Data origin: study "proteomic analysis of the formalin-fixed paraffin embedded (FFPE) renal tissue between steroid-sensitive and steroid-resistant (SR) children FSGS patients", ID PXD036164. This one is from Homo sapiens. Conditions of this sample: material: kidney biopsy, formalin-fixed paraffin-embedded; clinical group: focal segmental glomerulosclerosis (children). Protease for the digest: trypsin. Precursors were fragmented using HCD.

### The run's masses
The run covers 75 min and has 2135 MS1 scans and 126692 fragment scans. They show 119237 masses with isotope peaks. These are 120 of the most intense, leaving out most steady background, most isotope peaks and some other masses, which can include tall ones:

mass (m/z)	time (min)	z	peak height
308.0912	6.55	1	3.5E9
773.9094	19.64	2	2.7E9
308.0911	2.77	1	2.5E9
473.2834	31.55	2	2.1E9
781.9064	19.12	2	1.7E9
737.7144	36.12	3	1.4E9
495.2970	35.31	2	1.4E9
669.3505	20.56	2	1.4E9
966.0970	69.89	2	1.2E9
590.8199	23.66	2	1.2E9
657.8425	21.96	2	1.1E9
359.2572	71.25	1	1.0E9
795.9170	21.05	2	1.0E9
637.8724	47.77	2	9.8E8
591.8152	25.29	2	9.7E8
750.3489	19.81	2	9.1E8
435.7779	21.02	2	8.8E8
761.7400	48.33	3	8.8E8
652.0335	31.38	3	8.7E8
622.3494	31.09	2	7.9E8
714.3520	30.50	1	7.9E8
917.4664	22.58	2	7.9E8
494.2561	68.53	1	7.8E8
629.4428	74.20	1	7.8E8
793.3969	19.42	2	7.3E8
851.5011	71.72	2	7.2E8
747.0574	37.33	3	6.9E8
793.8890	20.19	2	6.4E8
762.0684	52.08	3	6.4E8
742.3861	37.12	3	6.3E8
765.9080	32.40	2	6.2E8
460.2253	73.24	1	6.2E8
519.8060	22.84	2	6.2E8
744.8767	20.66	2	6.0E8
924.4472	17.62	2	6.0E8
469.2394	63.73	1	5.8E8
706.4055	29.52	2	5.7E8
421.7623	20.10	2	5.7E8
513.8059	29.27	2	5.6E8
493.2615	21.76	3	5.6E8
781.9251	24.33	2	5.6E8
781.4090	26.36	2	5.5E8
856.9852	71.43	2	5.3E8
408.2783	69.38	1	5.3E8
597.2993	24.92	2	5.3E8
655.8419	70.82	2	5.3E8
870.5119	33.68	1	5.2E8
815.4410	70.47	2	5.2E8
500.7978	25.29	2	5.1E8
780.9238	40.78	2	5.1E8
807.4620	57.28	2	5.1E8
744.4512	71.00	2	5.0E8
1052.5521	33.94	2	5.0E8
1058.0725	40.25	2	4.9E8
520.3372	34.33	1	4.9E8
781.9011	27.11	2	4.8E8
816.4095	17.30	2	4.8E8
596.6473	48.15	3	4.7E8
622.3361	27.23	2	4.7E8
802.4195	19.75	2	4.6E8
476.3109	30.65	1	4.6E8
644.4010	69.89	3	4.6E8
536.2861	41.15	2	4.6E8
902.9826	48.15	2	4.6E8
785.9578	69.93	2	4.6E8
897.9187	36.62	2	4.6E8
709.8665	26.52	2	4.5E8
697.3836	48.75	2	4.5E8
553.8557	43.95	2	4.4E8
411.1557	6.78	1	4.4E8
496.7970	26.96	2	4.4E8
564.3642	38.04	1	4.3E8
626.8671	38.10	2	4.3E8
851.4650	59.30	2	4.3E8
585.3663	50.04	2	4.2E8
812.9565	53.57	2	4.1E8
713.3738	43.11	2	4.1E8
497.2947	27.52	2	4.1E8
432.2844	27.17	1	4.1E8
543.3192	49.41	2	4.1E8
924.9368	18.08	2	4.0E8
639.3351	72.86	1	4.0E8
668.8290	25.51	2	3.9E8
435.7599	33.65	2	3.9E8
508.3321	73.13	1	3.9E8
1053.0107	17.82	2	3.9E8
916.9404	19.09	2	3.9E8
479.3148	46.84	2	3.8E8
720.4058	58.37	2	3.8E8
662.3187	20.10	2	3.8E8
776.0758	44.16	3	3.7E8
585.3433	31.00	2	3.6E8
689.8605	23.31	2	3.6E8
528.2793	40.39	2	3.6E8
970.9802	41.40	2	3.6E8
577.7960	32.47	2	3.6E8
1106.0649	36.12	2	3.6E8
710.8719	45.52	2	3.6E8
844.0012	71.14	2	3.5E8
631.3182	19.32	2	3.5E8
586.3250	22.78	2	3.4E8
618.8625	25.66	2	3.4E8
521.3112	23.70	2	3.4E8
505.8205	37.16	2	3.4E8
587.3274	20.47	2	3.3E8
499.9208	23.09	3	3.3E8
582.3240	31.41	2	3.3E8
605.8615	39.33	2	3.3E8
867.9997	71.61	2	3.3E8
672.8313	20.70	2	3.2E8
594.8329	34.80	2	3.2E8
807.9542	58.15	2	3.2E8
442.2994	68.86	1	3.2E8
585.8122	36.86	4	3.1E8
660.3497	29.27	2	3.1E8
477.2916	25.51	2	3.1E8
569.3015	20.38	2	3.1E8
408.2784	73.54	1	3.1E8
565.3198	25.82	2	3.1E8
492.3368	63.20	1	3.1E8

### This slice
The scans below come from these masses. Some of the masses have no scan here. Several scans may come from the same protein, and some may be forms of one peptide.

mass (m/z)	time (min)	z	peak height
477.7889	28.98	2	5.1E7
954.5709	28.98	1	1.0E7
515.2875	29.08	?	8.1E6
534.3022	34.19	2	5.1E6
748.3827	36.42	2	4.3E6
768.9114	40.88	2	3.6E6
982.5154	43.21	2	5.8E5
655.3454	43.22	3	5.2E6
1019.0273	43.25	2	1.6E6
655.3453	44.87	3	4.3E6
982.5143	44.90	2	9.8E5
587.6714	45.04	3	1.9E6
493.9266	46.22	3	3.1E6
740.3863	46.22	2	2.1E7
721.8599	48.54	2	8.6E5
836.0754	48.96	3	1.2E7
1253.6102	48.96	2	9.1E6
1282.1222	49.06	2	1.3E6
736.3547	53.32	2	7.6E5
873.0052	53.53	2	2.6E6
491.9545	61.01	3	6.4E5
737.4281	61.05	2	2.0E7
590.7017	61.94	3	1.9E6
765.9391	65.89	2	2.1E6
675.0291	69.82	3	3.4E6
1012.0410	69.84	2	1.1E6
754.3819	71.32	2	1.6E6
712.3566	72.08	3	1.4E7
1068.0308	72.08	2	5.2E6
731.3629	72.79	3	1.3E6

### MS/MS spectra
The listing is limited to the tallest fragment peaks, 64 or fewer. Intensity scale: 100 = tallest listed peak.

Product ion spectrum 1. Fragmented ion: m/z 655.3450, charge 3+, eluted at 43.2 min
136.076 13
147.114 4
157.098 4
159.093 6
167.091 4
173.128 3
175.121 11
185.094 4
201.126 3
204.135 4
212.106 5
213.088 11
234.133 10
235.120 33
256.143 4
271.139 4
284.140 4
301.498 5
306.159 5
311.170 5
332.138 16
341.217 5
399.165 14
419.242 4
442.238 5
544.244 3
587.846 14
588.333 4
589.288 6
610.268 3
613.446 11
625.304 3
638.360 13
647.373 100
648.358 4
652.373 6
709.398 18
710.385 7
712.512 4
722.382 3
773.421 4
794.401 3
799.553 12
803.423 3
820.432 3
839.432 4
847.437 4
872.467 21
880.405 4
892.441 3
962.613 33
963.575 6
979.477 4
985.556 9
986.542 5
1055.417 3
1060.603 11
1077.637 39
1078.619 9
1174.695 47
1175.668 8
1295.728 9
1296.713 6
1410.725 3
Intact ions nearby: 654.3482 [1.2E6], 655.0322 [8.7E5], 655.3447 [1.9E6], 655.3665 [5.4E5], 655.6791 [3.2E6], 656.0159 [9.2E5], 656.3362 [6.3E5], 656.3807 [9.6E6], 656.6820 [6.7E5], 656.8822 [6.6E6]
Top hit: VGNPWDPNVLYGPLH(+57.02)TK (0.70)
From: Alpha-aminoadipic semialdehyde dehydrogenase (ALDH7A1, P49419), if the peptide is right
Peak identities: 136.076 is imm. Y; 147.114 is y(1); 157.098 is b(2); 159.093 is imm. W; 271.139 is b(3); 442.238 is y(3); 648.358 is y(11)^2; 652.373 is y(5); 709.398 is y(6); 847.437 is y(14)^2; 872.467 is y(7); 880.405 is b(8); 979.477 is b(9); 985.556 is y(8); 1295.728 is y(11); 1410.725 is y(12)

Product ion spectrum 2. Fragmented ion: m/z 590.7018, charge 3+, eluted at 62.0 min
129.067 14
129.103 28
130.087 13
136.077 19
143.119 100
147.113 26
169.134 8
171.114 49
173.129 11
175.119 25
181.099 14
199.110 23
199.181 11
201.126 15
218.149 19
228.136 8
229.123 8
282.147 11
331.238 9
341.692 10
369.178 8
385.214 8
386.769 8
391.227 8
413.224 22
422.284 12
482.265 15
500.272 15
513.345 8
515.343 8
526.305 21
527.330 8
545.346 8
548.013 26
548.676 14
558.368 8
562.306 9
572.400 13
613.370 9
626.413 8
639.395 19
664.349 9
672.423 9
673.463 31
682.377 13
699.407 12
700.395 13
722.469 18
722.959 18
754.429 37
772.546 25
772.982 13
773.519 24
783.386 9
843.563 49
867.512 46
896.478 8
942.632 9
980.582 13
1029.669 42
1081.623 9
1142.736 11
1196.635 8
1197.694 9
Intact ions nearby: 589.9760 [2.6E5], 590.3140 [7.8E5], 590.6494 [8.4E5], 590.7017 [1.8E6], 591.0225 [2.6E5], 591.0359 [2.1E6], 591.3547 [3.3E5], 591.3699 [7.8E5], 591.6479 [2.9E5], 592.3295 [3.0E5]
Top hit: GAPTTSLISVAVTKIIAK (0.99)
From: Alpha-aminoadipic semialdehyde dehydrogenase (ALDH7A1, P49419)
Peak identities: 129.067 is b(2); 129.103 is y(1)-H2O; 130.087 is y(1)-NH3; 147.113 is y(1); 201.126 is y(2)-NH3; 218.149 is y(2); 331.238 is y(3); 386.769 is y(7)^2; 422.284 is y(8)^2; 500.272 is internal PTTSL; 515.343 is y(10)^2; 548.013 is y(16)^3; 673.463 is y(6); 722.469 is y(14)^2; 772.982 is y(15)^2; 843.563 is y(8); 942.632 is y(9); 1029.669 is y(10); 1142.736 is y(11)
Another precursor seems to contribute: GLGTDEDTIIDIITHR, 3+, precursor 590.31. Ions: 171.114 is b(2); 175.119 is y(1); 228.136 is b(3); 413.224 is y(3); 639.395 is y(5); 867.512 is y(7)

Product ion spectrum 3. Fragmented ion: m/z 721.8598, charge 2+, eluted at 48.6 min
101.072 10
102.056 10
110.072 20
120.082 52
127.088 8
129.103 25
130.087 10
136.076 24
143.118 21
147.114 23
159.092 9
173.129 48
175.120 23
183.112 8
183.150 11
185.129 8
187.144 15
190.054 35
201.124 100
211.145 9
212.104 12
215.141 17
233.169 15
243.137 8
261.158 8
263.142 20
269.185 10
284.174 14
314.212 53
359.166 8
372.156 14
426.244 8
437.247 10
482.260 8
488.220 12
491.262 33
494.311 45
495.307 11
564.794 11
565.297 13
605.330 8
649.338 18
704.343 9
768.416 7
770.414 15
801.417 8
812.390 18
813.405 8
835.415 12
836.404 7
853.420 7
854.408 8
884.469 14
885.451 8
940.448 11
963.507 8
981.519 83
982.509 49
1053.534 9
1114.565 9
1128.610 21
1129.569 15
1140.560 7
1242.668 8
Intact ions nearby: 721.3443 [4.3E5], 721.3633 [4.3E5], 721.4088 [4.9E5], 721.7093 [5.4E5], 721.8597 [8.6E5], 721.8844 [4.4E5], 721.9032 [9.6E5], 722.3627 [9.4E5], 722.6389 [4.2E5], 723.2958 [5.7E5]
Top hit: (+42.01)-M(+15.99)LSLQYPDVYR (0.90)
From: Prolyl endopeptidase (PREP, P48147)
Peak identities: 101.072 is imm. Q; 136.076 is imm. Y; 175.120 is y(1); 190.054 is b(1); 372.156 is b(3)-H2O; 437.247 is y(3); 649.338 is y(5); 812.390 is y(6); 940.448 is y(7); 1053.534 is y(8); 1140.560 is y(9)

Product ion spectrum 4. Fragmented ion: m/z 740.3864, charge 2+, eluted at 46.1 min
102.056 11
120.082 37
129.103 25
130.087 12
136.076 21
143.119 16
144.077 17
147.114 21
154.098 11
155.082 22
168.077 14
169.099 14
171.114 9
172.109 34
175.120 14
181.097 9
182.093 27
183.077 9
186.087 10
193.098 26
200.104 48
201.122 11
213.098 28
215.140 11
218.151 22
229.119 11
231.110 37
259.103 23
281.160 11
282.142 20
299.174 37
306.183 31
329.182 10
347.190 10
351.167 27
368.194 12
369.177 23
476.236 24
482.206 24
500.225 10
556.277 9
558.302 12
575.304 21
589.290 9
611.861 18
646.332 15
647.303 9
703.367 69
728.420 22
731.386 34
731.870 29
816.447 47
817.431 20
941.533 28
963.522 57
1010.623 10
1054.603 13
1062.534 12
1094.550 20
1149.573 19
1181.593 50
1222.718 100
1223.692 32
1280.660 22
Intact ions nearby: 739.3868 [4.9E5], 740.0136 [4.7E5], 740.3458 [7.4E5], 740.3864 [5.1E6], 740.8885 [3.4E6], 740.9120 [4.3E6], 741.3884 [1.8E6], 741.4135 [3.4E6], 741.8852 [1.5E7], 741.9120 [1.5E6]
Top hit: QAVSMFLGAVEEAK (0.99)
From: Alpha-aminoadipic semialdehyde dehydrogenase (ALDH7A1, P49419)
Peak identities: 102.056 is imm. E; 120.082 is imm. F; 129.103 is y(1)-H2O; 130.087 is y(1)-NH3; 143.119 is internal AV-CO; 147.114 is y(1); 171.114 is internal AV; 172.109 is a(2); 182.093 is b(2)-H2O; 183.077 is b(2)-NH3; 200.104 is b(2); 201.122 is y(2)-NH3; 218.151 is y(2); 229.119 is internal VE; 281.160 is b(3)-H2O; 282.142 is b(3)-NH3; 299.174 is b(3); 329.182 is y(3)-H2O; 347.190 is y(3); 368.194 is b(4)-H2O; 369.177 is b(4)-NH3; 476.236 is y(4); 500.225 is b(5)-NH3; 575.304 is y(5); 646.332 is y(6); 703.367 is y(7); 731.386 is precursor-H2O^2; 731.870 is precursor-NH3^2; 816.447 is y(8); 963.522 is y(9); 1094.550 is y(10); 1181.593 is y(11); 1280.660 is y(12)

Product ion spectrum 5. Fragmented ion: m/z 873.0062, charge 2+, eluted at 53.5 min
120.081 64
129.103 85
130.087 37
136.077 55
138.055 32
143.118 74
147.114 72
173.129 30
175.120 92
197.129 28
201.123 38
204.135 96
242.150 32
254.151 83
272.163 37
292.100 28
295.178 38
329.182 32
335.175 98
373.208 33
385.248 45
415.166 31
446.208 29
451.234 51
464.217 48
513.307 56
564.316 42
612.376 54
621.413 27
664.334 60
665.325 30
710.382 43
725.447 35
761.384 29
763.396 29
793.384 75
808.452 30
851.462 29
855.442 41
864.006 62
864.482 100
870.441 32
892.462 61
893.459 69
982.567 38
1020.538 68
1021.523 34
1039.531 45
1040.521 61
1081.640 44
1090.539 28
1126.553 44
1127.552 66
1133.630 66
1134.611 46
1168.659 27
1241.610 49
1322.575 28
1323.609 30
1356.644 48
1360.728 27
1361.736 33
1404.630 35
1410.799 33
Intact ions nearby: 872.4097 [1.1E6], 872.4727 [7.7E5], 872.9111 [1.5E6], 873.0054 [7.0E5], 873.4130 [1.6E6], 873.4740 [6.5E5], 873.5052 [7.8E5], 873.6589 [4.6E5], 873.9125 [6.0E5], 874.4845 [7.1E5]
Top hit: EK(+14.02)IQVLGSLVSLEMGK (0.65); alternatively E(+14.02)KIQVLGSLVSLEMGK (0.25)
The fragments leave the site open.
From: Alpha-aminoadipic semialdehyde dehydrogenase (ALDH7A1, P49419)
Peak identities, assuming the first: 129.103 is y(1)-H2O; 130.087 is y(1)-NH3; 147.114 is y(1); 204.135 is y(2); 254.151 is b(2)-H2O; 272.163 is b(2); 335.175 is y(3); 385.248 is b(3); 446.208 is y(4)-H2O; 464.217 is y(4); 513.307 is b(4); 612.376 is b(5); 664.334 is y(6); 725.447 is b(6); 763.396 is y(7); 864.006 is precursor-H2O^2; 864.482 is precursor-NH3^2; 1020.538 is y(10); 1081.640 is b(10); 1133.630 is y(11); 1360.728 is y(13); 1361.736 is y(13) M+1; 1410.799 is b(13)

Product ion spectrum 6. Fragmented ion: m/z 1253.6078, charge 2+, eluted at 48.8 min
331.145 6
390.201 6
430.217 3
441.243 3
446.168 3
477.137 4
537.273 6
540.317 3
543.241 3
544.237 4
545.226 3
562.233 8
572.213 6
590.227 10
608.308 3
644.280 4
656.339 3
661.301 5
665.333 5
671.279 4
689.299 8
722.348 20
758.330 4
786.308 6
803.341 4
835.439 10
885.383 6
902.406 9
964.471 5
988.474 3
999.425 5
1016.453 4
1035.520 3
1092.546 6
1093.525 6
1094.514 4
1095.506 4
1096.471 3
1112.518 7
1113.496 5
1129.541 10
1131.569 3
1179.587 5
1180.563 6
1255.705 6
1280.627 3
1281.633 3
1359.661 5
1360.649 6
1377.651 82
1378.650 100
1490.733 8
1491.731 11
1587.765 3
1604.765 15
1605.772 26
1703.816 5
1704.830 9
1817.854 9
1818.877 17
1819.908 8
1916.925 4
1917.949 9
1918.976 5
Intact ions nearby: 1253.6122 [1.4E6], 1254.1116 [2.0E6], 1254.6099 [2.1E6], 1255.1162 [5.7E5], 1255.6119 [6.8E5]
Top hit: GSDC(+57.02)GIVNVNIPTSGAEIGGAFGGEK (0.99)
From: Alpha-aminoadipic semialdehyde dehydrogenase (ALDH7A1, P49419)
Peak identities: 331.145 is internal C(+57.02)GI; 390.201 is y(4); 430.217 is internal C(+57.02)GIV; 477.137 is b(5); 537.273 is y(5); 543.241 is internal PTSGAE; 562.233 is a(6); 572.213 is b(6)-H2O; 590.227 is b(6); 608.308 is y(6); 661.301 is a(7); 665.333 is y(7); 671.279 is b(7)-H2O; 689.299 is b(7); 722.348 is y(8); 786.308 is b(8)-NH3; 803.341 is b(8); 835.439 is y(9); 885.383 is b(9)-NH3; 902.406 is b(9); 964.471 is y(10); 999.425 is b(10)-NH3; 1016.453 is b(10); 1035.520 is y(11); 1092.546 is y(12); 1112.518 is b(11)-NH3; 1129.541 is b(11); 1179.587 is y(13); 1280.627 is y(14); 1281.633 is y(14) M+1; 1359.661 is y(15)-H2O; 1360.649 is y(15)-NH3; 1377.651 is y(15); 1378.650 is y(15) M+1; 1490.733 is y(16); 1491.731 is y(16) M+1; 1587.765 is y(17)-NH3; 1604.765 is y(17); 1605.772 is y(17) M+1

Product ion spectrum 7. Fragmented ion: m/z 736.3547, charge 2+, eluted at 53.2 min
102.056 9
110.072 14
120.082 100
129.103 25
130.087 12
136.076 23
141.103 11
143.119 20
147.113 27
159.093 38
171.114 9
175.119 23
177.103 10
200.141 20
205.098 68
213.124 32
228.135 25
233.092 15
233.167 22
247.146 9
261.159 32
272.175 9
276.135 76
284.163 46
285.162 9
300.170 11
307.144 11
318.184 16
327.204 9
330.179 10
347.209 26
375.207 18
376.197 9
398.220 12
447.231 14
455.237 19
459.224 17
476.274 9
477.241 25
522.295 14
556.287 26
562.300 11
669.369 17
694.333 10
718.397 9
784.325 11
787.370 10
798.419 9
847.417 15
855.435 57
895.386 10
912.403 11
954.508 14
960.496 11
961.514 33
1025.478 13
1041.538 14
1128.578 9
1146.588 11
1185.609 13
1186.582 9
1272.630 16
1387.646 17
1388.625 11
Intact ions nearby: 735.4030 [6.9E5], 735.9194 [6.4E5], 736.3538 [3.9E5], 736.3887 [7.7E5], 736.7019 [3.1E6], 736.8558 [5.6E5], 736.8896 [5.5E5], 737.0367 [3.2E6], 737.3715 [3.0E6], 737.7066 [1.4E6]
Top hit: (+27.99)-IAAYLQSDQFC(+57.02)K (0.85)
From: Glutathione S-transferase Mu 3 (GSTM3, P21266)
Peak identities: 120.082 is imm. F; 129.103 is y(1)-H2O; 130.087 is y(1)-NH3; 136.076 is imm. Y; 147.113 is y(1); 213.124 is b(2); 284.163 is b(3); 307.144 is y(2); 447.231 is b(4); 784.325 is y(6); 912.403 is y(7); 1025.478 is y(8)

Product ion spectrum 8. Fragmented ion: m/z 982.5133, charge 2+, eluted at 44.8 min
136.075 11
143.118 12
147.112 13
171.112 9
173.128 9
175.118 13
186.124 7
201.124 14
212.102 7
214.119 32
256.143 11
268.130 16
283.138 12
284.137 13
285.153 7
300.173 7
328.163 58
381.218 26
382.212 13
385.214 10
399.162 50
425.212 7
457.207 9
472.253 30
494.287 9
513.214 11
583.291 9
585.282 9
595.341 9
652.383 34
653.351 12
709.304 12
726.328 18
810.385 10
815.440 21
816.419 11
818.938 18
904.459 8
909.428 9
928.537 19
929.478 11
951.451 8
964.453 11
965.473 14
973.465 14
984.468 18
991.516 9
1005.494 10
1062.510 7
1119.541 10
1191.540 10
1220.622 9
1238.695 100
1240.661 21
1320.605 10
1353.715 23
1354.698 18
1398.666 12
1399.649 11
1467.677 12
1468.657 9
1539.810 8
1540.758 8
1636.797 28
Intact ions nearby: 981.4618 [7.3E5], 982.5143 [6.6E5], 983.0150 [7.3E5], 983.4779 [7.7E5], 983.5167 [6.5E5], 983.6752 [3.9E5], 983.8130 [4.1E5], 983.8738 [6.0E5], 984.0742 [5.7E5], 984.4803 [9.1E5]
Top hit: (+57.02)-VGNPWDPNVLYGPLHTK (0.85)
From: Alpha-aminoadipic semialdehyde dehydrogenase (ALDH7A1, P49419)
Peak identities: 136.075 is imm. Y; 147.112 is y(1); 186.124 is a(2); 214.119 is b(2); 328.163 is b(3); 385.214 is y(3); 425.212 is b(4); 513.214 is internal NPWD; 652.383 is y(6); 709.304 is b(6)-NH3; 726.328 is b(6); 815.440 is y(7); 818.938 is y(14)^2; 904.459 is y(16)^2; 928.537 is y(8); 1238.695 is y(11); 1353.715 is y(12); 1539.810 is y(13)

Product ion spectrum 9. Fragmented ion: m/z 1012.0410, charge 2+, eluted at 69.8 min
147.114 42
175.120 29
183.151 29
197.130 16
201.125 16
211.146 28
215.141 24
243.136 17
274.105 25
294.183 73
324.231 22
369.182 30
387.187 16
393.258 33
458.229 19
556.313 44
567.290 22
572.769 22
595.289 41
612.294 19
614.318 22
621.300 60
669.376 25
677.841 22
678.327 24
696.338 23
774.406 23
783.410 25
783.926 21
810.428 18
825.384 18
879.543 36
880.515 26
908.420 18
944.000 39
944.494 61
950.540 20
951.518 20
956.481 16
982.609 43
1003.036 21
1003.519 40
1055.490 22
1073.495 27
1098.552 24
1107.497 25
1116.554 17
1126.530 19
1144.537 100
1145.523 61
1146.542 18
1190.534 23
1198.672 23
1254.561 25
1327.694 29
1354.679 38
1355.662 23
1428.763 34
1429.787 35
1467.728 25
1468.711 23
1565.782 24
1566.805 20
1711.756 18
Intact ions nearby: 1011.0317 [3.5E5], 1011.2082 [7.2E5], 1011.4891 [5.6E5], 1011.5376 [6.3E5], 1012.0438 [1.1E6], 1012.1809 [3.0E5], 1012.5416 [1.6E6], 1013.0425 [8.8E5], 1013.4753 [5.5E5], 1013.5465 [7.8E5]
Top hit: DASIAHTETFAPILYVFK (0.99)
From: Alpha-aminoadipic semialdehyde dehydrogenase (ALDH7A1, P49419)
Peak identities: 147.114 is y(1); 183.151 is internal PI-CO; 201.125 is internal SI; 211.146 is internal PI; 274.105 is b(3); 294.183 is y(2); 324.231 is internal PIL; 369.182 is b(4)-H2O; 387.187 is b(4); 393.258 is y(3); 458.229 is b(5); 556.313 is y(4); 567.290 is a(6); 572.769 is b(11)^2; 595.289 is b(6); 612.294 is b(12)-H2O^2; 621.300 is b(12)^2; 677.841 is b(13)^2; 678.327 is b(7)-H2O; 696.338 is b(7); 810.428 is y(14)-NH3^2; 825.384 is b(8); 879.543 is y(7); 908.420 is b(9)-H2O; 1003.036 is precursor-H2O^2; 1003.519 is precursor-NH3^2; 1055.490 is b(10)-H2O; 1073.495 is b(10); 1126.530 is b(11)-H2O; 1144.537 is b(11); 1354.679 is b(13); 1428.763 is y(12)

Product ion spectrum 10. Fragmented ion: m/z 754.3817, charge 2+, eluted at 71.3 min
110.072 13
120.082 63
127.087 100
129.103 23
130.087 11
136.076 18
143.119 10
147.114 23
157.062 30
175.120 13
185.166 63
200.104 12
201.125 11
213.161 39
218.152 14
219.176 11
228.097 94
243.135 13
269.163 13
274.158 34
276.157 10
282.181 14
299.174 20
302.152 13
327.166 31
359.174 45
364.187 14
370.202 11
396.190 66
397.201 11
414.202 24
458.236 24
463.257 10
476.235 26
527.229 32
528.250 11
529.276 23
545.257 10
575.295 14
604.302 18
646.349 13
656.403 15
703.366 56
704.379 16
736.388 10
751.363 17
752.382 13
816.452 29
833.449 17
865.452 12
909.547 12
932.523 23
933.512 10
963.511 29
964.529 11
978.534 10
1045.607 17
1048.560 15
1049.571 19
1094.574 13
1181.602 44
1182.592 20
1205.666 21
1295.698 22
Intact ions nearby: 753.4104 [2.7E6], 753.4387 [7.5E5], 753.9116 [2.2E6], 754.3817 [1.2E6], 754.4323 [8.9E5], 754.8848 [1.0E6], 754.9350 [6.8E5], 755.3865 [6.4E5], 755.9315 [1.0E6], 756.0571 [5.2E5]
Compared with scan 4, the neutral mass is about 27.99 Da heavier. The peaks in common include scan 4's y(2), y(4), y(5), y(7), y(8), y(9), y(10) and y(11). Shifted by that mass: that scan's b(2) to 228.097, b(3) to 327.166.
Top hit: (+27.99)-QAVSMFLGAVEEAK (0.90)
From: Alpha-aminoadipic semialdehyde dehydrogenase (ALDH7A1, P49419)
Peak identities: 120.082 is imm. F; 129.103 is y(1)-H2O; 130.087 is y(1)-NH3; 147.114 is y(1); 157.062 is b(1); 200.104 is a(2); 201.125 is y(2)-NH3; 218.152 is y(2); 228.097 is b(2); 299.174 is a(3); 327.166 is b(3); 396.190 is b(4)-H2O; 414.202 is b(4); 458.236 is y(4)-H2O; 476.235 is y(4); 527.229 is b(5)-H2O; 575.295 is y(5); 646.349 is y(6); 703.366 is y(7); 816.452 is y(8); 963.511 is y(9); 1094.574 is y(10); 1181.602 is y(11)

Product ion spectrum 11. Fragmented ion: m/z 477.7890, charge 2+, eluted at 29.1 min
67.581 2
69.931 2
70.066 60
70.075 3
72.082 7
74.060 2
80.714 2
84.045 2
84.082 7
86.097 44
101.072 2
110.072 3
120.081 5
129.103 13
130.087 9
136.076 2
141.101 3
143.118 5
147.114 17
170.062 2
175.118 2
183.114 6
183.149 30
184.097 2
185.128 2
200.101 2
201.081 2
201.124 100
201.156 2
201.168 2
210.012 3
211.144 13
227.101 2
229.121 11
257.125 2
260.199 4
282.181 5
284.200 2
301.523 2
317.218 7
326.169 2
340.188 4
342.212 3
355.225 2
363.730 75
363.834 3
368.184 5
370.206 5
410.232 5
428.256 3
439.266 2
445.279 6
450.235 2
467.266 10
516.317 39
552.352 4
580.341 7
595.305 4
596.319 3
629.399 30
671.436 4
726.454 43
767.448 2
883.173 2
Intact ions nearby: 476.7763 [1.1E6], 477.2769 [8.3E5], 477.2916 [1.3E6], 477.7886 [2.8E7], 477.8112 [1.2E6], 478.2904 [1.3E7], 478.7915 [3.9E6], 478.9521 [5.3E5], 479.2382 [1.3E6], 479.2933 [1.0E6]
Top hit: DLPLAQGIK (0.99)
From: Alpha-aminoadipic semialdehyde dehydrogenase (ALDH7A1, P49419)
Peak identities: 70.066 is imm. P; 84.045 is imm. Q-NH3; 84.082 is imm. K-NH3; 86.097 is imm. L/I; 101.072 is imm. Q; 129.103 is y(1)-H2O; 130.087 is y(1)-NH3; 147.114 is y(1); 183.149 is internal LP-CO; 185.128 is internal LA; 201.124 is a(2); 211.144 is internal LP; 229.121 is b(2); 257.125 is internal AQG; 260.199 is y(2); 282.181 is internal PLA; 317.218 is y(3); 326.169 is b(3); 363.730 is y(7)^2; 428.256 is y(4)-NH3; 445.279 is y(4); 467.266 is internal PLAQG; 516.317 is y(5); 629.399 is y(6); 726.454 is y(7)

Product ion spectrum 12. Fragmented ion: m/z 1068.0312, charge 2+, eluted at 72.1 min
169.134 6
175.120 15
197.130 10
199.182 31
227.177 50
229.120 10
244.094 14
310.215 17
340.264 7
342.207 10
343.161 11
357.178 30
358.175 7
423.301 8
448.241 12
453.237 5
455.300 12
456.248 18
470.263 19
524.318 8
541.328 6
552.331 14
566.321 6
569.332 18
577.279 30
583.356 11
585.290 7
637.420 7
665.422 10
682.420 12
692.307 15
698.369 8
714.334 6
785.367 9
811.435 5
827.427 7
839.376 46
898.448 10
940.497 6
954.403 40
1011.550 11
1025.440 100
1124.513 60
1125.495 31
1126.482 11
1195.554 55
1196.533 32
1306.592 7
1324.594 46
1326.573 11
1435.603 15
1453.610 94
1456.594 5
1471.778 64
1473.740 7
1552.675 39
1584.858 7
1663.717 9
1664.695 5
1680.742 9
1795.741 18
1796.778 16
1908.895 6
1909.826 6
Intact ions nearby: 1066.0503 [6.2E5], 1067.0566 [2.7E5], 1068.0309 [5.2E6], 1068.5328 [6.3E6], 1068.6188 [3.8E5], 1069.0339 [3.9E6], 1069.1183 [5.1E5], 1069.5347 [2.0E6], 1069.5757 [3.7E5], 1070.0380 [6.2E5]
Top hit: ILLDQVEEAVADFDEC(+57.02)IR (0.99)
From: Mitochondrial import receptor subunit TOM70 (TOMM70, O94826)
Peak identities: 175.120 is y(1); 199.182 is a(2); 227.177 is b(2); 229.120 is internal LD; 244.094 is internal DQ; 340.264 is b(3); 342.207 is internal LLD; 343.161 is internal DQV; 357.178 is internal LDQ; 448.241 is y(3); 456.248 is internal LDQV; 470.263 is internal LLDQ; 566.321 is b(5)-NH3; 577.279 is y(4); 583.356 is b(5); 682.420 is b(6); 692.307 is y(5); 839.376 is y(6); 940.497 is b(8); 954.403 is y(7); 1011.550 is b(9); 1025.440 is y(8); 1124.513 is y(9); 1195.554 is y(10); 1306.592 is y(11)-H2O; 1324.594 is y(11); 1435.603 is y(12)-H2O; 1453.610 is y(12); 1552.675 is y(13); 1663.717 is y(14)-NH3; 1680.742 is y(14); 1908.895 is y(16)

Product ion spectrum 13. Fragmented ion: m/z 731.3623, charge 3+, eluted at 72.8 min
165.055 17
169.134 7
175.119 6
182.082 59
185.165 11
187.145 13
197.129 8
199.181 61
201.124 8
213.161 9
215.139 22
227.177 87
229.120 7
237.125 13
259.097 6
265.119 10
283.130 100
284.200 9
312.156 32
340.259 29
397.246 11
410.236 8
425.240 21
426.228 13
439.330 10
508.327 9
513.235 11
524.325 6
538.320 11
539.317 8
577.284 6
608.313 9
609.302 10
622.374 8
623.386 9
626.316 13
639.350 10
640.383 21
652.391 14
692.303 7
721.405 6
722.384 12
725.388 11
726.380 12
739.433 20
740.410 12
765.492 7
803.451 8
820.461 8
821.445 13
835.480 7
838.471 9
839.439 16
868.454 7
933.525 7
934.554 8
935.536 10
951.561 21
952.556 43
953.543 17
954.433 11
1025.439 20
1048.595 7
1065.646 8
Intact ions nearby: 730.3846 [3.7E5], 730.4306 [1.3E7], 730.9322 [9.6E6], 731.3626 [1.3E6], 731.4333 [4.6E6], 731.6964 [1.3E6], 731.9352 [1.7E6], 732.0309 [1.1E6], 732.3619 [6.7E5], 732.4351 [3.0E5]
Top hit: ILLD(+57.02)QVEEAVADFDEC(+57.02)IR (0.25); alternatively (+57.02)-ILLDQVEEAVADFDEC(+57.02)IR (0.10)
The fragments leave the site open.
From: Mitochondrial import receptor subunit TOM70 (TOMM70, O94826), if the peptide is right
Peak identities, assuming the first: 175.119 is y(1); 199.181 is a(2); 227.177 is b(2); 340.259 is b(3); 577.284 is y(4); 692.303 is y(5); 739.433 is b(6); 1025.439 is y(8)

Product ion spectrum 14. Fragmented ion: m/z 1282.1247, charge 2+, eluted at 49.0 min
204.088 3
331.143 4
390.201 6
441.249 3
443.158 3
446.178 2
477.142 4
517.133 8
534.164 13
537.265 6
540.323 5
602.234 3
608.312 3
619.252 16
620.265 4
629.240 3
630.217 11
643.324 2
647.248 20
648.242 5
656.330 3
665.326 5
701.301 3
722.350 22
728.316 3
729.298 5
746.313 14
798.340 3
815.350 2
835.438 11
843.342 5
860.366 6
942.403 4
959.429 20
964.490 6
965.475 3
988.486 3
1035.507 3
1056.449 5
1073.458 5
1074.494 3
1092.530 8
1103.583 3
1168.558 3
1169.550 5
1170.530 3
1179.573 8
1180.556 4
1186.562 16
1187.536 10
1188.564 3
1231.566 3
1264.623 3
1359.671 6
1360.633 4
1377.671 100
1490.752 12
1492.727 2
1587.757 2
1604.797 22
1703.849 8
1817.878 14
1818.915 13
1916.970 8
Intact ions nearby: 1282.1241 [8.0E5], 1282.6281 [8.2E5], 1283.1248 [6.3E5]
Top hit: (+57.02)-GSDC(+57.02)GIVNVNIPTSGAEIGGAFGGEK (0.40); alternatively GSD(+57.02)C(+57.02)GIVNVNIPTSGAEIGGAFGGEK (0.20)
The fragments leave the site open.
From: Alpha-aminoadipic semialdehyde dehydrogenase (ALDH7A1, P49419), if the peptide is right
Peak identities, assuming the first: 331.143 is internal C(+57.02)GI; 390.201 is y(4); 441.249 is internal NVNI; 477.142 is b(4); 534.164 is b(5); 537.265 is y(5); 608.312 is y(6); 619.252 is a(6); 629.240 is b(6)-H2O; 647.248 is b(6); 665.326 is y(7); 722.350 is y(8); 728.316 is b(7)-H2O; 746.313 is b(7); 835.438 is y(9); 843.342 is b(8)-NH3; 860.366 is b(8); 942.403 is b(9)-NH3; 959.429 is b(9); 964.490 is y(10); 1035.507 is y(11); 1056.449 is b(10)-NH3; 1073.458 is b(10); 1092.530 is y(12); 1168.558 is b(11)-H2O; 1179.573 is y(13); 1186.562 is b(11); 1359.671 is y(15)-H2O; 1360.633 is y(15)-NH3; 1377.671 is y(15); 1490.752 is y(16); 1587.757 is y(17)-NH3; 1604.797 is y(17); 1703.849 is y(18); 1817.878 is y(19); 1916.970 is y(20)

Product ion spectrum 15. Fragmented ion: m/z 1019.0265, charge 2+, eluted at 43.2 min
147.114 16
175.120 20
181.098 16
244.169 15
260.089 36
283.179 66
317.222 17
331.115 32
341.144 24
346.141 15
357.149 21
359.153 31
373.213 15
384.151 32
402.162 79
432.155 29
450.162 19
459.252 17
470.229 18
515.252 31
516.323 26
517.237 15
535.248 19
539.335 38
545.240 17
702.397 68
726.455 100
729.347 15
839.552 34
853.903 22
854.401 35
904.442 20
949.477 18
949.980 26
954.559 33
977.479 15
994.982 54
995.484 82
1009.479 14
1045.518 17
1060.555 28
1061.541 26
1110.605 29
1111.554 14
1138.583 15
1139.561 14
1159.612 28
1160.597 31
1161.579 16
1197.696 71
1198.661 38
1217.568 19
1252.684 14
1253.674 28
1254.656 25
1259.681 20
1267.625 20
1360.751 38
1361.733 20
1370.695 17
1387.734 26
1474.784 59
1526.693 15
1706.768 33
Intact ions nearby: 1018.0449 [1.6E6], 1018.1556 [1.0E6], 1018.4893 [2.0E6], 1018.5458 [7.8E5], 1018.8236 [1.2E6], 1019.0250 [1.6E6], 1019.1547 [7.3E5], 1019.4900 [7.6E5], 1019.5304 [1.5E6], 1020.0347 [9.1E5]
Against scan 11, this peptide measures about 1082.48 Da heavier. The peaks in common include that scan's y(1), y(3), y(5) and y(7).
Top hit: STC(+57.02)TINYSK(+27.99)DLPLAQGIK (0.90)
From: Alpha-aminoadipic semialdehyde dehydrogenase (ALDH7A1, P49419)
Peak identities: 147.114 is y(1); 317.222 is y(3); 432.155 is b(4)-H2O; 450.162 is b(4); 516.323 is y(5); 545.240 is b(5)-H2O; 726.455 is y(7); 954.559 is y(9); 1197.696 is y(11); 1360.751 is y(12); 1474.784 is y(13)

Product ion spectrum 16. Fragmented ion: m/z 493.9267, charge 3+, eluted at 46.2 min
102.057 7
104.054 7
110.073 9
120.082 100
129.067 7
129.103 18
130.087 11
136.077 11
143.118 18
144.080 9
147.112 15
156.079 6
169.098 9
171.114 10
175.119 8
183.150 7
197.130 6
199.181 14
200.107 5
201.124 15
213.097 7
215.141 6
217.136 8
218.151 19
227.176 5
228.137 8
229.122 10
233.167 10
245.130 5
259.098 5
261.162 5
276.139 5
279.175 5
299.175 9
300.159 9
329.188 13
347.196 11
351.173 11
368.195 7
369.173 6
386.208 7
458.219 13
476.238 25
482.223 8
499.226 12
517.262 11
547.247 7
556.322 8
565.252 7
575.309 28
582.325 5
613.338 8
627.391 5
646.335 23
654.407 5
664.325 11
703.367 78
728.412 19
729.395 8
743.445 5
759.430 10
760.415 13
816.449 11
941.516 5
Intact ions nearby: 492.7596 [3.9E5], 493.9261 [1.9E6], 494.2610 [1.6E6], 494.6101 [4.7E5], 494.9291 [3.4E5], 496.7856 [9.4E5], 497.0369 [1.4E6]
Same neutral mass as scan 4, in a different charge state and at about the same time. Recurring here: that scan's y(1), y(2), y(3), y(4), y(5), y(6), y(7) and y(8).
Top hit: QAVSMFLGAVEEAK (0.99)
From: Alpha-aminoadipic semialdehyde dehydrogenase (ALDH7A1, P49419)
Peak identities: 102.057 is imm. E; 104.054 is imm. M; 120.082 is imm. F; 129.067 is internal GA; 129.103 is y(1)-H2O; 130.087 is y(1)-NH3; 143.118 is internal AV-CO; 147.112 is y(1); 171.114 is internal AV; 200.107 is b(2); 201.124 is y(2)-NH3; 218.151 is y(2); 228.137 is internal GAV; 229.122 is internal VE; 233.167 is internal FL-CO; 261.162 is internal FL; 299.175 is b(3); 300.159 is internal AVE; 329.188 is y(3)-H2O; 347.196 is y(3); 368.195 is b(4)-H2O; 369.173 is b(4)-NH3; 386.208 is b(4); 458.219 is y(4)-H2O; 476.238 is y(4); 499.226 is b(5)-H2O; 575.309 is y(5); 646.335 is y(6); 664.325 is b(6); 703.367 is y(7); 816.449 is y(8)

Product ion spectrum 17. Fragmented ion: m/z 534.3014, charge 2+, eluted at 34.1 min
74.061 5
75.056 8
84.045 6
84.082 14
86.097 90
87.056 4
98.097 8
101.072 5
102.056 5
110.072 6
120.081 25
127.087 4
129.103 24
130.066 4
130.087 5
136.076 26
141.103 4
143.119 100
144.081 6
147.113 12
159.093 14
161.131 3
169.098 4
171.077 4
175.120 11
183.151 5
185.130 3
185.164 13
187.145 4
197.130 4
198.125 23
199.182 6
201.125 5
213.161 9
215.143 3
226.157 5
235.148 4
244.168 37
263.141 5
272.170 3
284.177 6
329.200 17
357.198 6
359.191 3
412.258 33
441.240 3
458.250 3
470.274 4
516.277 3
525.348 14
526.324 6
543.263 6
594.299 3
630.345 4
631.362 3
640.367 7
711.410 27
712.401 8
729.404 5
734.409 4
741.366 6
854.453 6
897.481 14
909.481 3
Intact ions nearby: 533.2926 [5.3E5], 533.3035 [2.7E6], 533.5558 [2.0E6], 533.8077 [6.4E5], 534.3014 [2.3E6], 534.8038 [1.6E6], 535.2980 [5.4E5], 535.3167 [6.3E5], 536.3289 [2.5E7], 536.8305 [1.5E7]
Top hit: (+57.02)-IWADIPAPK (0.90)
From: Alpha-aminoadipic semialdehyde dehydrogenase (ALDH7A1, P49419)
Peak identities: 84.082 is imm. K-NH3; 86.097 is imm. L/I; 129.103 is y(1)-H2O; 130.087 is y(1)-NH3; 141.103 is internal PA-CO; 143.119 is a(1); 147.113 is y(1); 159.093 is imm. W; 169.098 is internal PA; 226.157 is y(2)-H2O; 244.168 is y(2); 329.200 is a(2); 357.198 is b(2); 412.258 is y(4); 525.348 is y(5); 543.263 is b(4); 640.367 is y(6); 711.410 is y(7); 897.481 is y(8)

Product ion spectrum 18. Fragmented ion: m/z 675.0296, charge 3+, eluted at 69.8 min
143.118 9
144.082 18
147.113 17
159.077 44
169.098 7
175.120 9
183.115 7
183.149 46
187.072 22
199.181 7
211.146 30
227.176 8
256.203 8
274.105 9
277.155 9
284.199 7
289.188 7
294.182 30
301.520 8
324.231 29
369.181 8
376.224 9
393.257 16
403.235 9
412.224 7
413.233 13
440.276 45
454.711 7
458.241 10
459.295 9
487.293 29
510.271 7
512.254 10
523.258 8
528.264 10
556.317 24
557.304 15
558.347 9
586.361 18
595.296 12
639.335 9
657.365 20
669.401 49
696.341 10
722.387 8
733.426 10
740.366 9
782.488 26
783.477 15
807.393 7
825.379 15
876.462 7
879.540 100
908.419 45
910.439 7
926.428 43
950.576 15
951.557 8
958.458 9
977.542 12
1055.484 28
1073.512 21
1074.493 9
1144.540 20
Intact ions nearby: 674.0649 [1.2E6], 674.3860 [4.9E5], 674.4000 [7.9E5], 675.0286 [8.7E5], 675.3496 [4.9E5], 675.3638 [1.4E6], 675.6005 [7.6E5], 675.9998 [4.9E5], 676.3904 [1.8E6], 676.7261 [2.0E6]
The same neutral mass as scan 9, at another charge and at about the same time. The peaks in common include that scan's b(8), b(10), b(11), y(1), y(2), y(3), y(4) and y(7).
Top hit: DASIAHTETFAPILYVFK (0.99)
From: Alpha-aminoadipic semialdehyde dehydrogenase (ALDH7A1, P49419)
Peak identities: 147.113 is y(1); 159.077 is a(2); 169.098 is internal AP; 183.149 is internal PI-CO; 187.072 is b(2); 199.181 is internal IL-CO; 211.146 is internal PI; 227.176 is internal IL; 274.105 is b(3); 277.155 is y(2)-NH3; 294.182 is y(2); 324.231 is internal PIL; 369.181 is b(4)-H2O; 376.224 is y(3)-NH3; 393.257 is y(3); 440.276 is y(7)^2; 454.711 is b(9)-H2O^2; 487.293 is internal PILY; 556.317 is y(4); 586.361 is internal PILYV; 595.296 is b(6); 669.401 is y(5); 696.341 is b(7); 782.488 is y(6); 825.379 is b(8); 879.540 is y(7); 908.419 is b(9)-H2O; 926.428 is b(9); 950.576 is y(8); 1055.484 is b(10)-H2O; 1073.512 is b(10); 1144.540 is b(11)

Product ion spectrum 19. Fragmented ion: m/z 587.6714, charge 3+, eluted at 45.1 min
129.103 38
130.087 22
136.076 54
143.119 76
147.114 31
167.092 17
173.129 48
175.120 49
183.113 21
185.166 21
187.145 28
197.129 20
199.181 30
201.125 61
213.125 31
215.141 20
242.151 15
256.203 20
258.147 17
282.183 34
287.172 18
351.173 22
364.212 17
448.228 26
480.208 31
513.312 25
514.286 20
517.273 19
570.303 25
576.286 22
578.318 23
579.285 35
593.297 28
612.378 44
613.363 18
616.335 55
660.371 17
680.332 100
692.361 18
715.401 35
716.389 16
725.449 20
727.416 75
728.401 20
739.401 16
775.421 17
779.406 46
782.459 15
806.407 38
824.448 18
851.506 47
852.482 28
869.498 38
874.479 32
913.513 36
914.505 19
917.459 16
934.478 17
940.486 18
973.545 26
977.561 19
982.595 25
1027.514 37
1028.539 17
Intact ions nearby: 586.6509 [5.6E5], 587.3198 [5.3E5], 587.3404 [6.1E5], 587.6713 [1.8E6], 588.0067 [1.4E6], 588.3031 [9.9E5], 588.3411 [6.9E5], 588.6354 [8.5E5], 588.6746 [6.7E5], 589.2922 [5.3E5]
Top hit: EK(+14.02)IQVLGSLVSLEM(+15.99)GK (0.55); alternatively E(+14.02)KIQVLGSLVSLEM(+15.99)GK (0.20)
The fragments leave the site open.
From: Alpha-aminoadipic semialdehyde dehydrogenase (ALDH7A1, P49419), if the peptide is right
Peak identities, assuming the first: 129.103 is y(1)-H2O; 130.087 is y(1)-NH3; 147.114 is y(1); 258.147 is internal LGS; 287.172 is y(3)-CH4SO; 351.173 is y(3); 480.208 is y(4); 513.312 is b(4); 593.297 is y(5); 612.378 is b(5); 616.335 is y(12)-NH3^2; 680.332 is y(6); 715.401 is y(7)-CH4SO; 725.449 is b(6); 779.406 is y(7); 851.506 is b(8)-H2O; 852.482 is b(8)-NH3; 869.498 is b(8); 874.479 is y(8)-H2O; 982.595 is b(9)

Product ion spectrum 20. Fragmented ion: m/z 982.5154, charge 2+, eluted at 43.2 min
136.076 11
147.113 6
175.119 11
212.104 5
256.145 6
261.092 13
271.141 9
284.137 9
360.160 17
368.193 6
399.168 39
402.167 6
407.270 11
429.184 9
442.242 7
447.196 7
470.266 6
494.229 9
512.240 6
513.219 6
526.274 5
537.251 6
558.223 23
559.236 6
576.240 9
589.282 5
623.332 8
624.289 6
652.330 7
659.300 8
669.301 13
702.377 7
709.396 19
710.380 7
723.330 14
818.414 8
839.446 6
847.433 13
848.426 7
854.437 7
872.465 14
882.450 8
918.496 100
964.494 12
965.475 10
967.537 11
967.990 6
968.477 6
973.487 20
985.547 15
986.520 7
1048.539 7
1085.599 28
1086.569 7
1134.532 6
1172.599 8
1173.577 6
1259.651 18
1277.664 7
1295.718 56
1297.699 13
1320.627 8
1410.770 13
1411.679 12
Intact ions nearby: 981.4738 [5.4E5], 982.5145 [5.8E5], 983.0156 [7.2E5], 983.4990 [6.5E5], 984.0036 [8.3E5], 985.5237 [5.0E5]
Top hit: VGNPWDPNVLYGPLH(+57.02)TK (0.75)
From: Alpha-aminoadipic semialdehyde dehydrogenase (ALDH7A1, P49419), if the peptide is right
Peak identities: 136.076 is imm. Y; 147.113 is y(1); 271.141 is b(3); 368.193 is b(4); 399.168 is internal PWD; 442.242 is y(3); 537.251 is b(5)-NH3; 669.301 is b(6); 709.396 is y(6); 847.433 is y(14)^2; 872.465 is y(7); 967.537 is y(8)-H2O; 985.547 is y(8); 1295.718 is y(11)

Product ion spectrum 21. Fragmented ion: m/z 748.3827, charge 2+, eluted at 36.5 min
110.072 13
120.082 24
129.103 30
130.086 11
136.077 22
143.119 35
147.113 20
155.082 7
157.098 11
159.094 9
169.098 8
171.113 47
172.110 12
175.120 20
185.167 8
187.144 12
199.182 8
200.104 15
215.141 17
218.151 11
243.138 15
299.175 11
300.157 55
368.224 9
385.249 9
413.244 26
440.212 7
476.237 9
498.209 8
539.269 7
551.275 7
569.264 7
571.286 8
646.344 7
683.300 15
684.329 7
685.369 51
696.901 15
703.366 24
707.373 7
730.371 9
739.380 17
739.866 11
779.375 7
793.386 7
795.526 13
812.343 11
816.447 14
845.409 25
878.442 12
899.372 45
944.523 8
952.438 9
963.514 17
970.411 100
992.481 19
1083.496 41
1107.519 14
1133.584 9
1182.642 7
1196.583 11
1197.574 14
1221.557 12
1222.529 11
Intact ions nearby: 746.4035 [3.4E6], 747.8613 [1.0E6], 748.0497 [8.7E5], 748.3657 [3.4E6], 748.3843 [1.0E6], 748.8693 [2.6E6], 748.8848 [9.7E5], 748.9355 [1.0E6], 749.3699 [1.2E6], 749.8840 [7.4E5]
Compared with scan 16, the neutral mass is about 15.99 Da heavier. Recurring here: that scan's b(2), b(3), y(1), y(2), y(4), y(6), y(7) and y(8).
Top hit: QAVSM(+15.99)FLGAVEEAK (0.99)
From: Alpha-aminoadipic semialdehyde dehydrogenase (ALDH7A1, P49419)
Peak identities: 120.082 is imm. F; 129.103 is y(1)-H2O; 130.086 is y(1)-NH3; 147.113 is y(1); 172.110 is a(2); 200.104 is b(2); 218.151 is y(2); 299.175 is b(3); 476.237 is y(4); 646.344 is y(6); 703.366 is y(7); 739.380 is precursor-H2O^2; 739.866 is precursor-NH3^2; 793.386 is b(7); 816.447 is y(8); 963.514 is y(9); 1133.584 is y(11)-CH4SO; 1197.574 is y(11)
Another precursor seems to contribute: GLELIASENFC(+57.02)SR, 2+, precursor 748.37. Ions: 171.113 is b(2); 175.120 is y(1); 300.157 is b(3); 413.244 is b(4); 683.300 is y(5); 812.343 is y(6); 899.372 is y(7); 970.411 is y(8); 1083.496 is y(9); 1196.583 is y(10)

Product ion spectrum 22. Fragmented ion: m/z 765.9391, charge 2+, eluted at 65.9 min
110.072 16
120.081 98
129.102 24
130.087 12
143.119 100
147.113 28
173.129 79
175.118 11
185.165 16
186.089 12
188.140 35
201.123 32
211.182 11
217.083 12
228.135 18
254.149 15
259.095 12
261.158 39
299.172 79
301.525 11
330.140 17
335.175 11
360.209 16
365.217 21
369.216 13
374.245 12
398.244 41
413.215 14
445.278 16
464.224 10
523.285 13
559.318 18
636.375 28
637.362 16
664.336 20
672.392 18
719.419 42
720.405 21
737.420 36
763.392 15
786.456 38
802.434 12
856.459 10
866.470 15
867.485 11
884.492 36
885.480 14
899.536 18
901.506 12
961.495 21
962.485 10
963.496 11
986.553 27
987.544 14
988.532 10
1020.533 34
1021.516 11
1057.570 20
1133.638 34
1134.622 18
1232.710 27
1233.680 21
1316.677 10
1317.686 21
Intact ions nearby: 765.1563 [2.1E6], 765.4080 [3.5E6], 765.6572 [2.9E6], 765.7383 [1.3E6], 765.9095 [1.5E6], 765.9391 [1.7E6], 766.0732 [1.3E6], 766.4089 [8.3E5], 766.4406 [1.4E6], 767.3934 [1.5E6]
Top hit: (+57.02)-IQVLGSLVSLEMGK (0.75)
From: Alpha-aminoadipic semialdehyde dehydrogenase (ALDH7A1, P49419), if the peptide is right
Peak identities: 129.102 is y(1)-H2O; 130.087 is y(1)-NH3; 143.119 is a(1); 147.113 is y(1); 299.172 is b(2); 335.175 is y(3); 398.244 is b(3); 464.224 is y(4); 637.362 is b(6)-H2O; 664.336 is y(6); 763.392 is y(7); 1020.533 is y(10); 1133.638 is y(11); 1232.710 is y(12)

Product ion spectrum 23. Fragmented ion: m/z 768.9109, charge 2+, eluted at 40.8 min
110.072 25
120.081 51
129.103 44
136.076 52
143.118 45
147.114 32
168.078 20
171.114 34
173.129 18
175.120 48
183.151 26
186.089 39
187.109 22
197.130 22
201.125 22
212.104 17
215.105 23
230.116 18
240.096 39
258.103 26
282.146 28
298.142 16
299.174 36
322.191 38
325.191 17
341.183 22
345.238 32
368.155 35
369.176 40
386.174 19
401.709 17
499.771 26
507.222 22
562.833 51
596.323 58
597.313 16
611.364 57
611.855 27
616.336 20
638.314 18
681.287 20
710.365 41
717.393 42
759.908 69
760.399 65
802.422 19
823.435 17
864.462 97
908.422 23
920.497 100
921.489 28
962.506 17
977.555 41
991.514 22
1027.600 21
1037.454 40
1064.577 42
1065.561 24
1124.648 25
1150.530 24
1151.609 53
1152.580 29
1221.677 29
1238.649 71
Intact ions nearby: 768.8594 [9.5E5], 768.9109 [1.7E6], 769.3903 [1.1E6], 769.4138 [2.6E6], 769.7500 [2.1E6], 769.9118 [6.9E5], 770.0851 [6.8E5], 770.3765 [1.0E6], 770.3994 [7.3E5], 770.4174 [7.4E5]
Top hit: QGLSSSIFTK(+27.99)DLGR (0.90)
From: Alpha-aminoadipic semialdehyde dehydrogenase (ALDH7A1, P49419)
Peak identities: 120.081 is imm. F; 168.078 is b(2)-H2O; 175.120 is y(1); 186.089 is b(2); 282.146 is b(3)-NH3; 299.174 is b(3); 369.176 is b(4)-NH3; 616.336 is y(5); 717.393 is y(6); 759.908 is precursor-H2O^2; 760.399 is precursor-NH3^2; 802.422 is b(8)-H2O; 864.462 is y(7); 921.489 is b(9); 977.555 is y(8); 1064.577 is y(9); 1151.609 is y(10); 1238.649 is y(11)

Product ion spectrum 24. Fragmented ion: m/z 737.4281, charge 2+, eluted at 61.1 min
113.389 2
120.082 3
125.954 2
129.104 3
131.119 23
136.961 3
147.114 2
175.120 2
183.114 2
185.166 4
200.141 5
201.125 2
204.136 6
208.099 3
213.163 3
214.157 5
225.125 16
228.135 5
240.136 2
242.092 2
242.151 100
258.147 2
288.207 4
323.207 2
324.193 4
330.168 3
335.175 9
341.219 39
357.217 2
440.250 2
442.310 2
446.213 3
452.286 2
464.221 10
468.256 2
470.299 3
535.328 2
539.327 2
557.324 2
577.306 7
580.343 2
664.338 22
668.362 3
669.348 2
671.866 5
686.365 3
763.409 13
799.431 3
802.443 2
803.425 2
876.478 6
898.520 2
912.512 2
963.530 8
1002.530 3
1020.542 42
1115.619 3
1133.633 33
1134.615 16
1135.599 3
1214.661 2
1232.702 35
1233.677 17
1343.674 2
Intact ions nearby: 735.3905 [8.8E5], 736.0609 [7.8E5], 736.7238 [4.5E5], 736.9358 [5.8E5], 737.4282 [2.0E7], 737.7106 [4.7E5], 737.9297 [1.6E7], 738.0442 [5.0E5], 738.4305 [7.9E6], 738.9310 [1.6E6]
Top hit: IQVLGSLVSLEMGK (0.99)
From: Alpha-aminoadipic semialdehyde dehydrogenase (ALDH7A1, P49419)
Peak identities: 129.104 is y(1)-H2O; 147.114 is y(1); 183.114 is internal SL-H2O; 185.166 is internal VL-CO; 200.141 is internal QV-CO; 201.125 is internal SL; 204.136 is y(2); 213.163 is internal VL; 214.157 is a(2); 225.125 is b(2)-NH3; 228.135 is internal QV; 240.136 is internal LGS-H2O; 242.151 is b(2); 258.147 is internal LGS; 323.207 is b(3)-H2O; 324.193 is b(3)-NH3; 330.168 is internal SLE; 335.175 is y(3); 341.219 is b(3); 357.217 is internal VLGS; 446.213 is y(4)-H2O; 464.221 is y(4); 577.306 is y(5); 580.343 is b(6)-H2O; 664.338 is y(6); 763.409 is y(7); 963.530 is y(9); 1002.530 is y(10)-H2O; 1020.542 is y(10); 1115.619 is y(11)-H2O; 1133.633 is y(11); 1232.702 is y(12)

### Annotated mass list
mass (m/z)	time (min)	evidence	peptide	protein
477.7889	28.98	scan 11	DLPLAQGIK	ALDH7A1
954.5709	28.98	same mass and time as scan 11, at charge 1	DLPLAQGIK	ALDH7A1
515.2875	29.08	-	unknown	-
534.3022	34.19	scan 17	(+57.02)-IWADIPAPK	ALDH7A1
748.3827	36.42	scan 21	QAVSM(+15.99)FLGAVEEAK	ALDH7A1
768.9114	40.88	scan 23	QGLSSSIFTK(+27.99)DLGR	ALDH7A1
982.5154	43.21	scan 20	VGNPWDPNVLYGPLH(+57.02)TK (uncertain)	ALDH7A1, if the peptide is right
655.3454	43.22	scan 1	VGNPWDPNVLYGPLH(+57.02)TK (uncertain)	ALDH7A1, if the peptide is right
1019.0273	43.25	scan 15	STC(+57.02)TINYSK(+27.99)DLPLAQGIK	ALDH7A1
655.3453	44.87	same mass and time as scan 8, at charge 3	(+57.02)-VGNPWDPNVLYGPLHTK	ALDH7A1
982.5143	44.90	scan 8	(+57.02)-VGNPWDPNVLYGPLHTK	ALDH7A1
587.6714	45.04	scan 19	EK(+14.02)IQVLGSLVSLEM(+15.99)GK (uncertain)	ALDH7A1, if the peptide is right
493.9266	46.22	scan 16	QAVSMFLGAVEEAK	ALDH7A1
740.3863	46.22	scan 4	QAVSMFLGAVEEAK	ALDH7A1
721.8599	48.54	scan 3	(+42.01)-M(+15.99)LSLQYPDVYR	PREP
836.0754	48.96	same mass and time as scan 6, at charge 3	GSDC(+57.02)GIVNVNIPTSGAEIGGAFGGEK	ALDH7A1
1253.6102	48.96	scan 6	GSDC(+57.02)GIVNVNIPTSGAEIGGAFGGEK	ALDH7A1
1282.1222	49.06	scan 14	(+57.02)-GSDC(+57.02)GIVNVNIPTSGAEIGGAFGGEK (only a guess)	ALDH7A1, if the peptide is right
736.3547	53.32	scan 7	(+27.99)-IAAYLQSDQFC(+57.02)K	GSTM3
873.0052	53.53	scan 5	EK(+14.02)IQVLGSLVSLEMGK (site uncertain)	ALDH7A1
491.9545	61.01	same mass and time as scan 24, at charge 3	IQVLGSLVSLEMGK	ALDH7A1
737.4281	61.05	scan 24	IQVLGSLVSLEMGK	ALDH7A1
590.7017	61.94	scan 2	GAPTTSLISVAVTKIIAK	ALDH7A1
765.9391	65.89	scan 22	(+57.02)-IQVLGSLVSLEMGK (uncertain)	ALDH7A1, if the peptide is right
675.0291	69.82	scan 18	DASIAHTETFAPILYVFK	ALDH7A1
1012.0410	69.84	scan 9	DASIAHTETFAPILYVFK	ALDH7A1
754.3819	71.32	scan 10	(+27.99)-QAVSMFLGAVEEAK	ALDH7A1
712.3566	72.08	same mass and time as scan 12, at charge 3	ILLDQVEEAVADFDEC(+57.02)IR	TOMM70
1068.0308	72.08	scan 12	ILLDQVEEAVADFDEC(+57.02)IR	TOMM70
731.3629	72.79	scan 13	ILLD(+57.02)QVEEAVADFDEC(+57.02)IR (only a guess)	TOMM70, if the peptide is right

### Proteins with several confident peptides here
- Scans 2, 4, 5, 6, 8, 9, 10, 11, 15, 16, 17, 18, 21, 23 and 24: 11 peptides of Alpha-aminoadipic semialdehyde dehydrogenase (ALDH7A1, P49419). These scans cover residues 101-109, 123-138, 219-236, 359-389, 420-437, 453-466, 475-500 and 520-537 of its 539 residues. Scans 1, 14, 19, 20 and 22 may belong here too.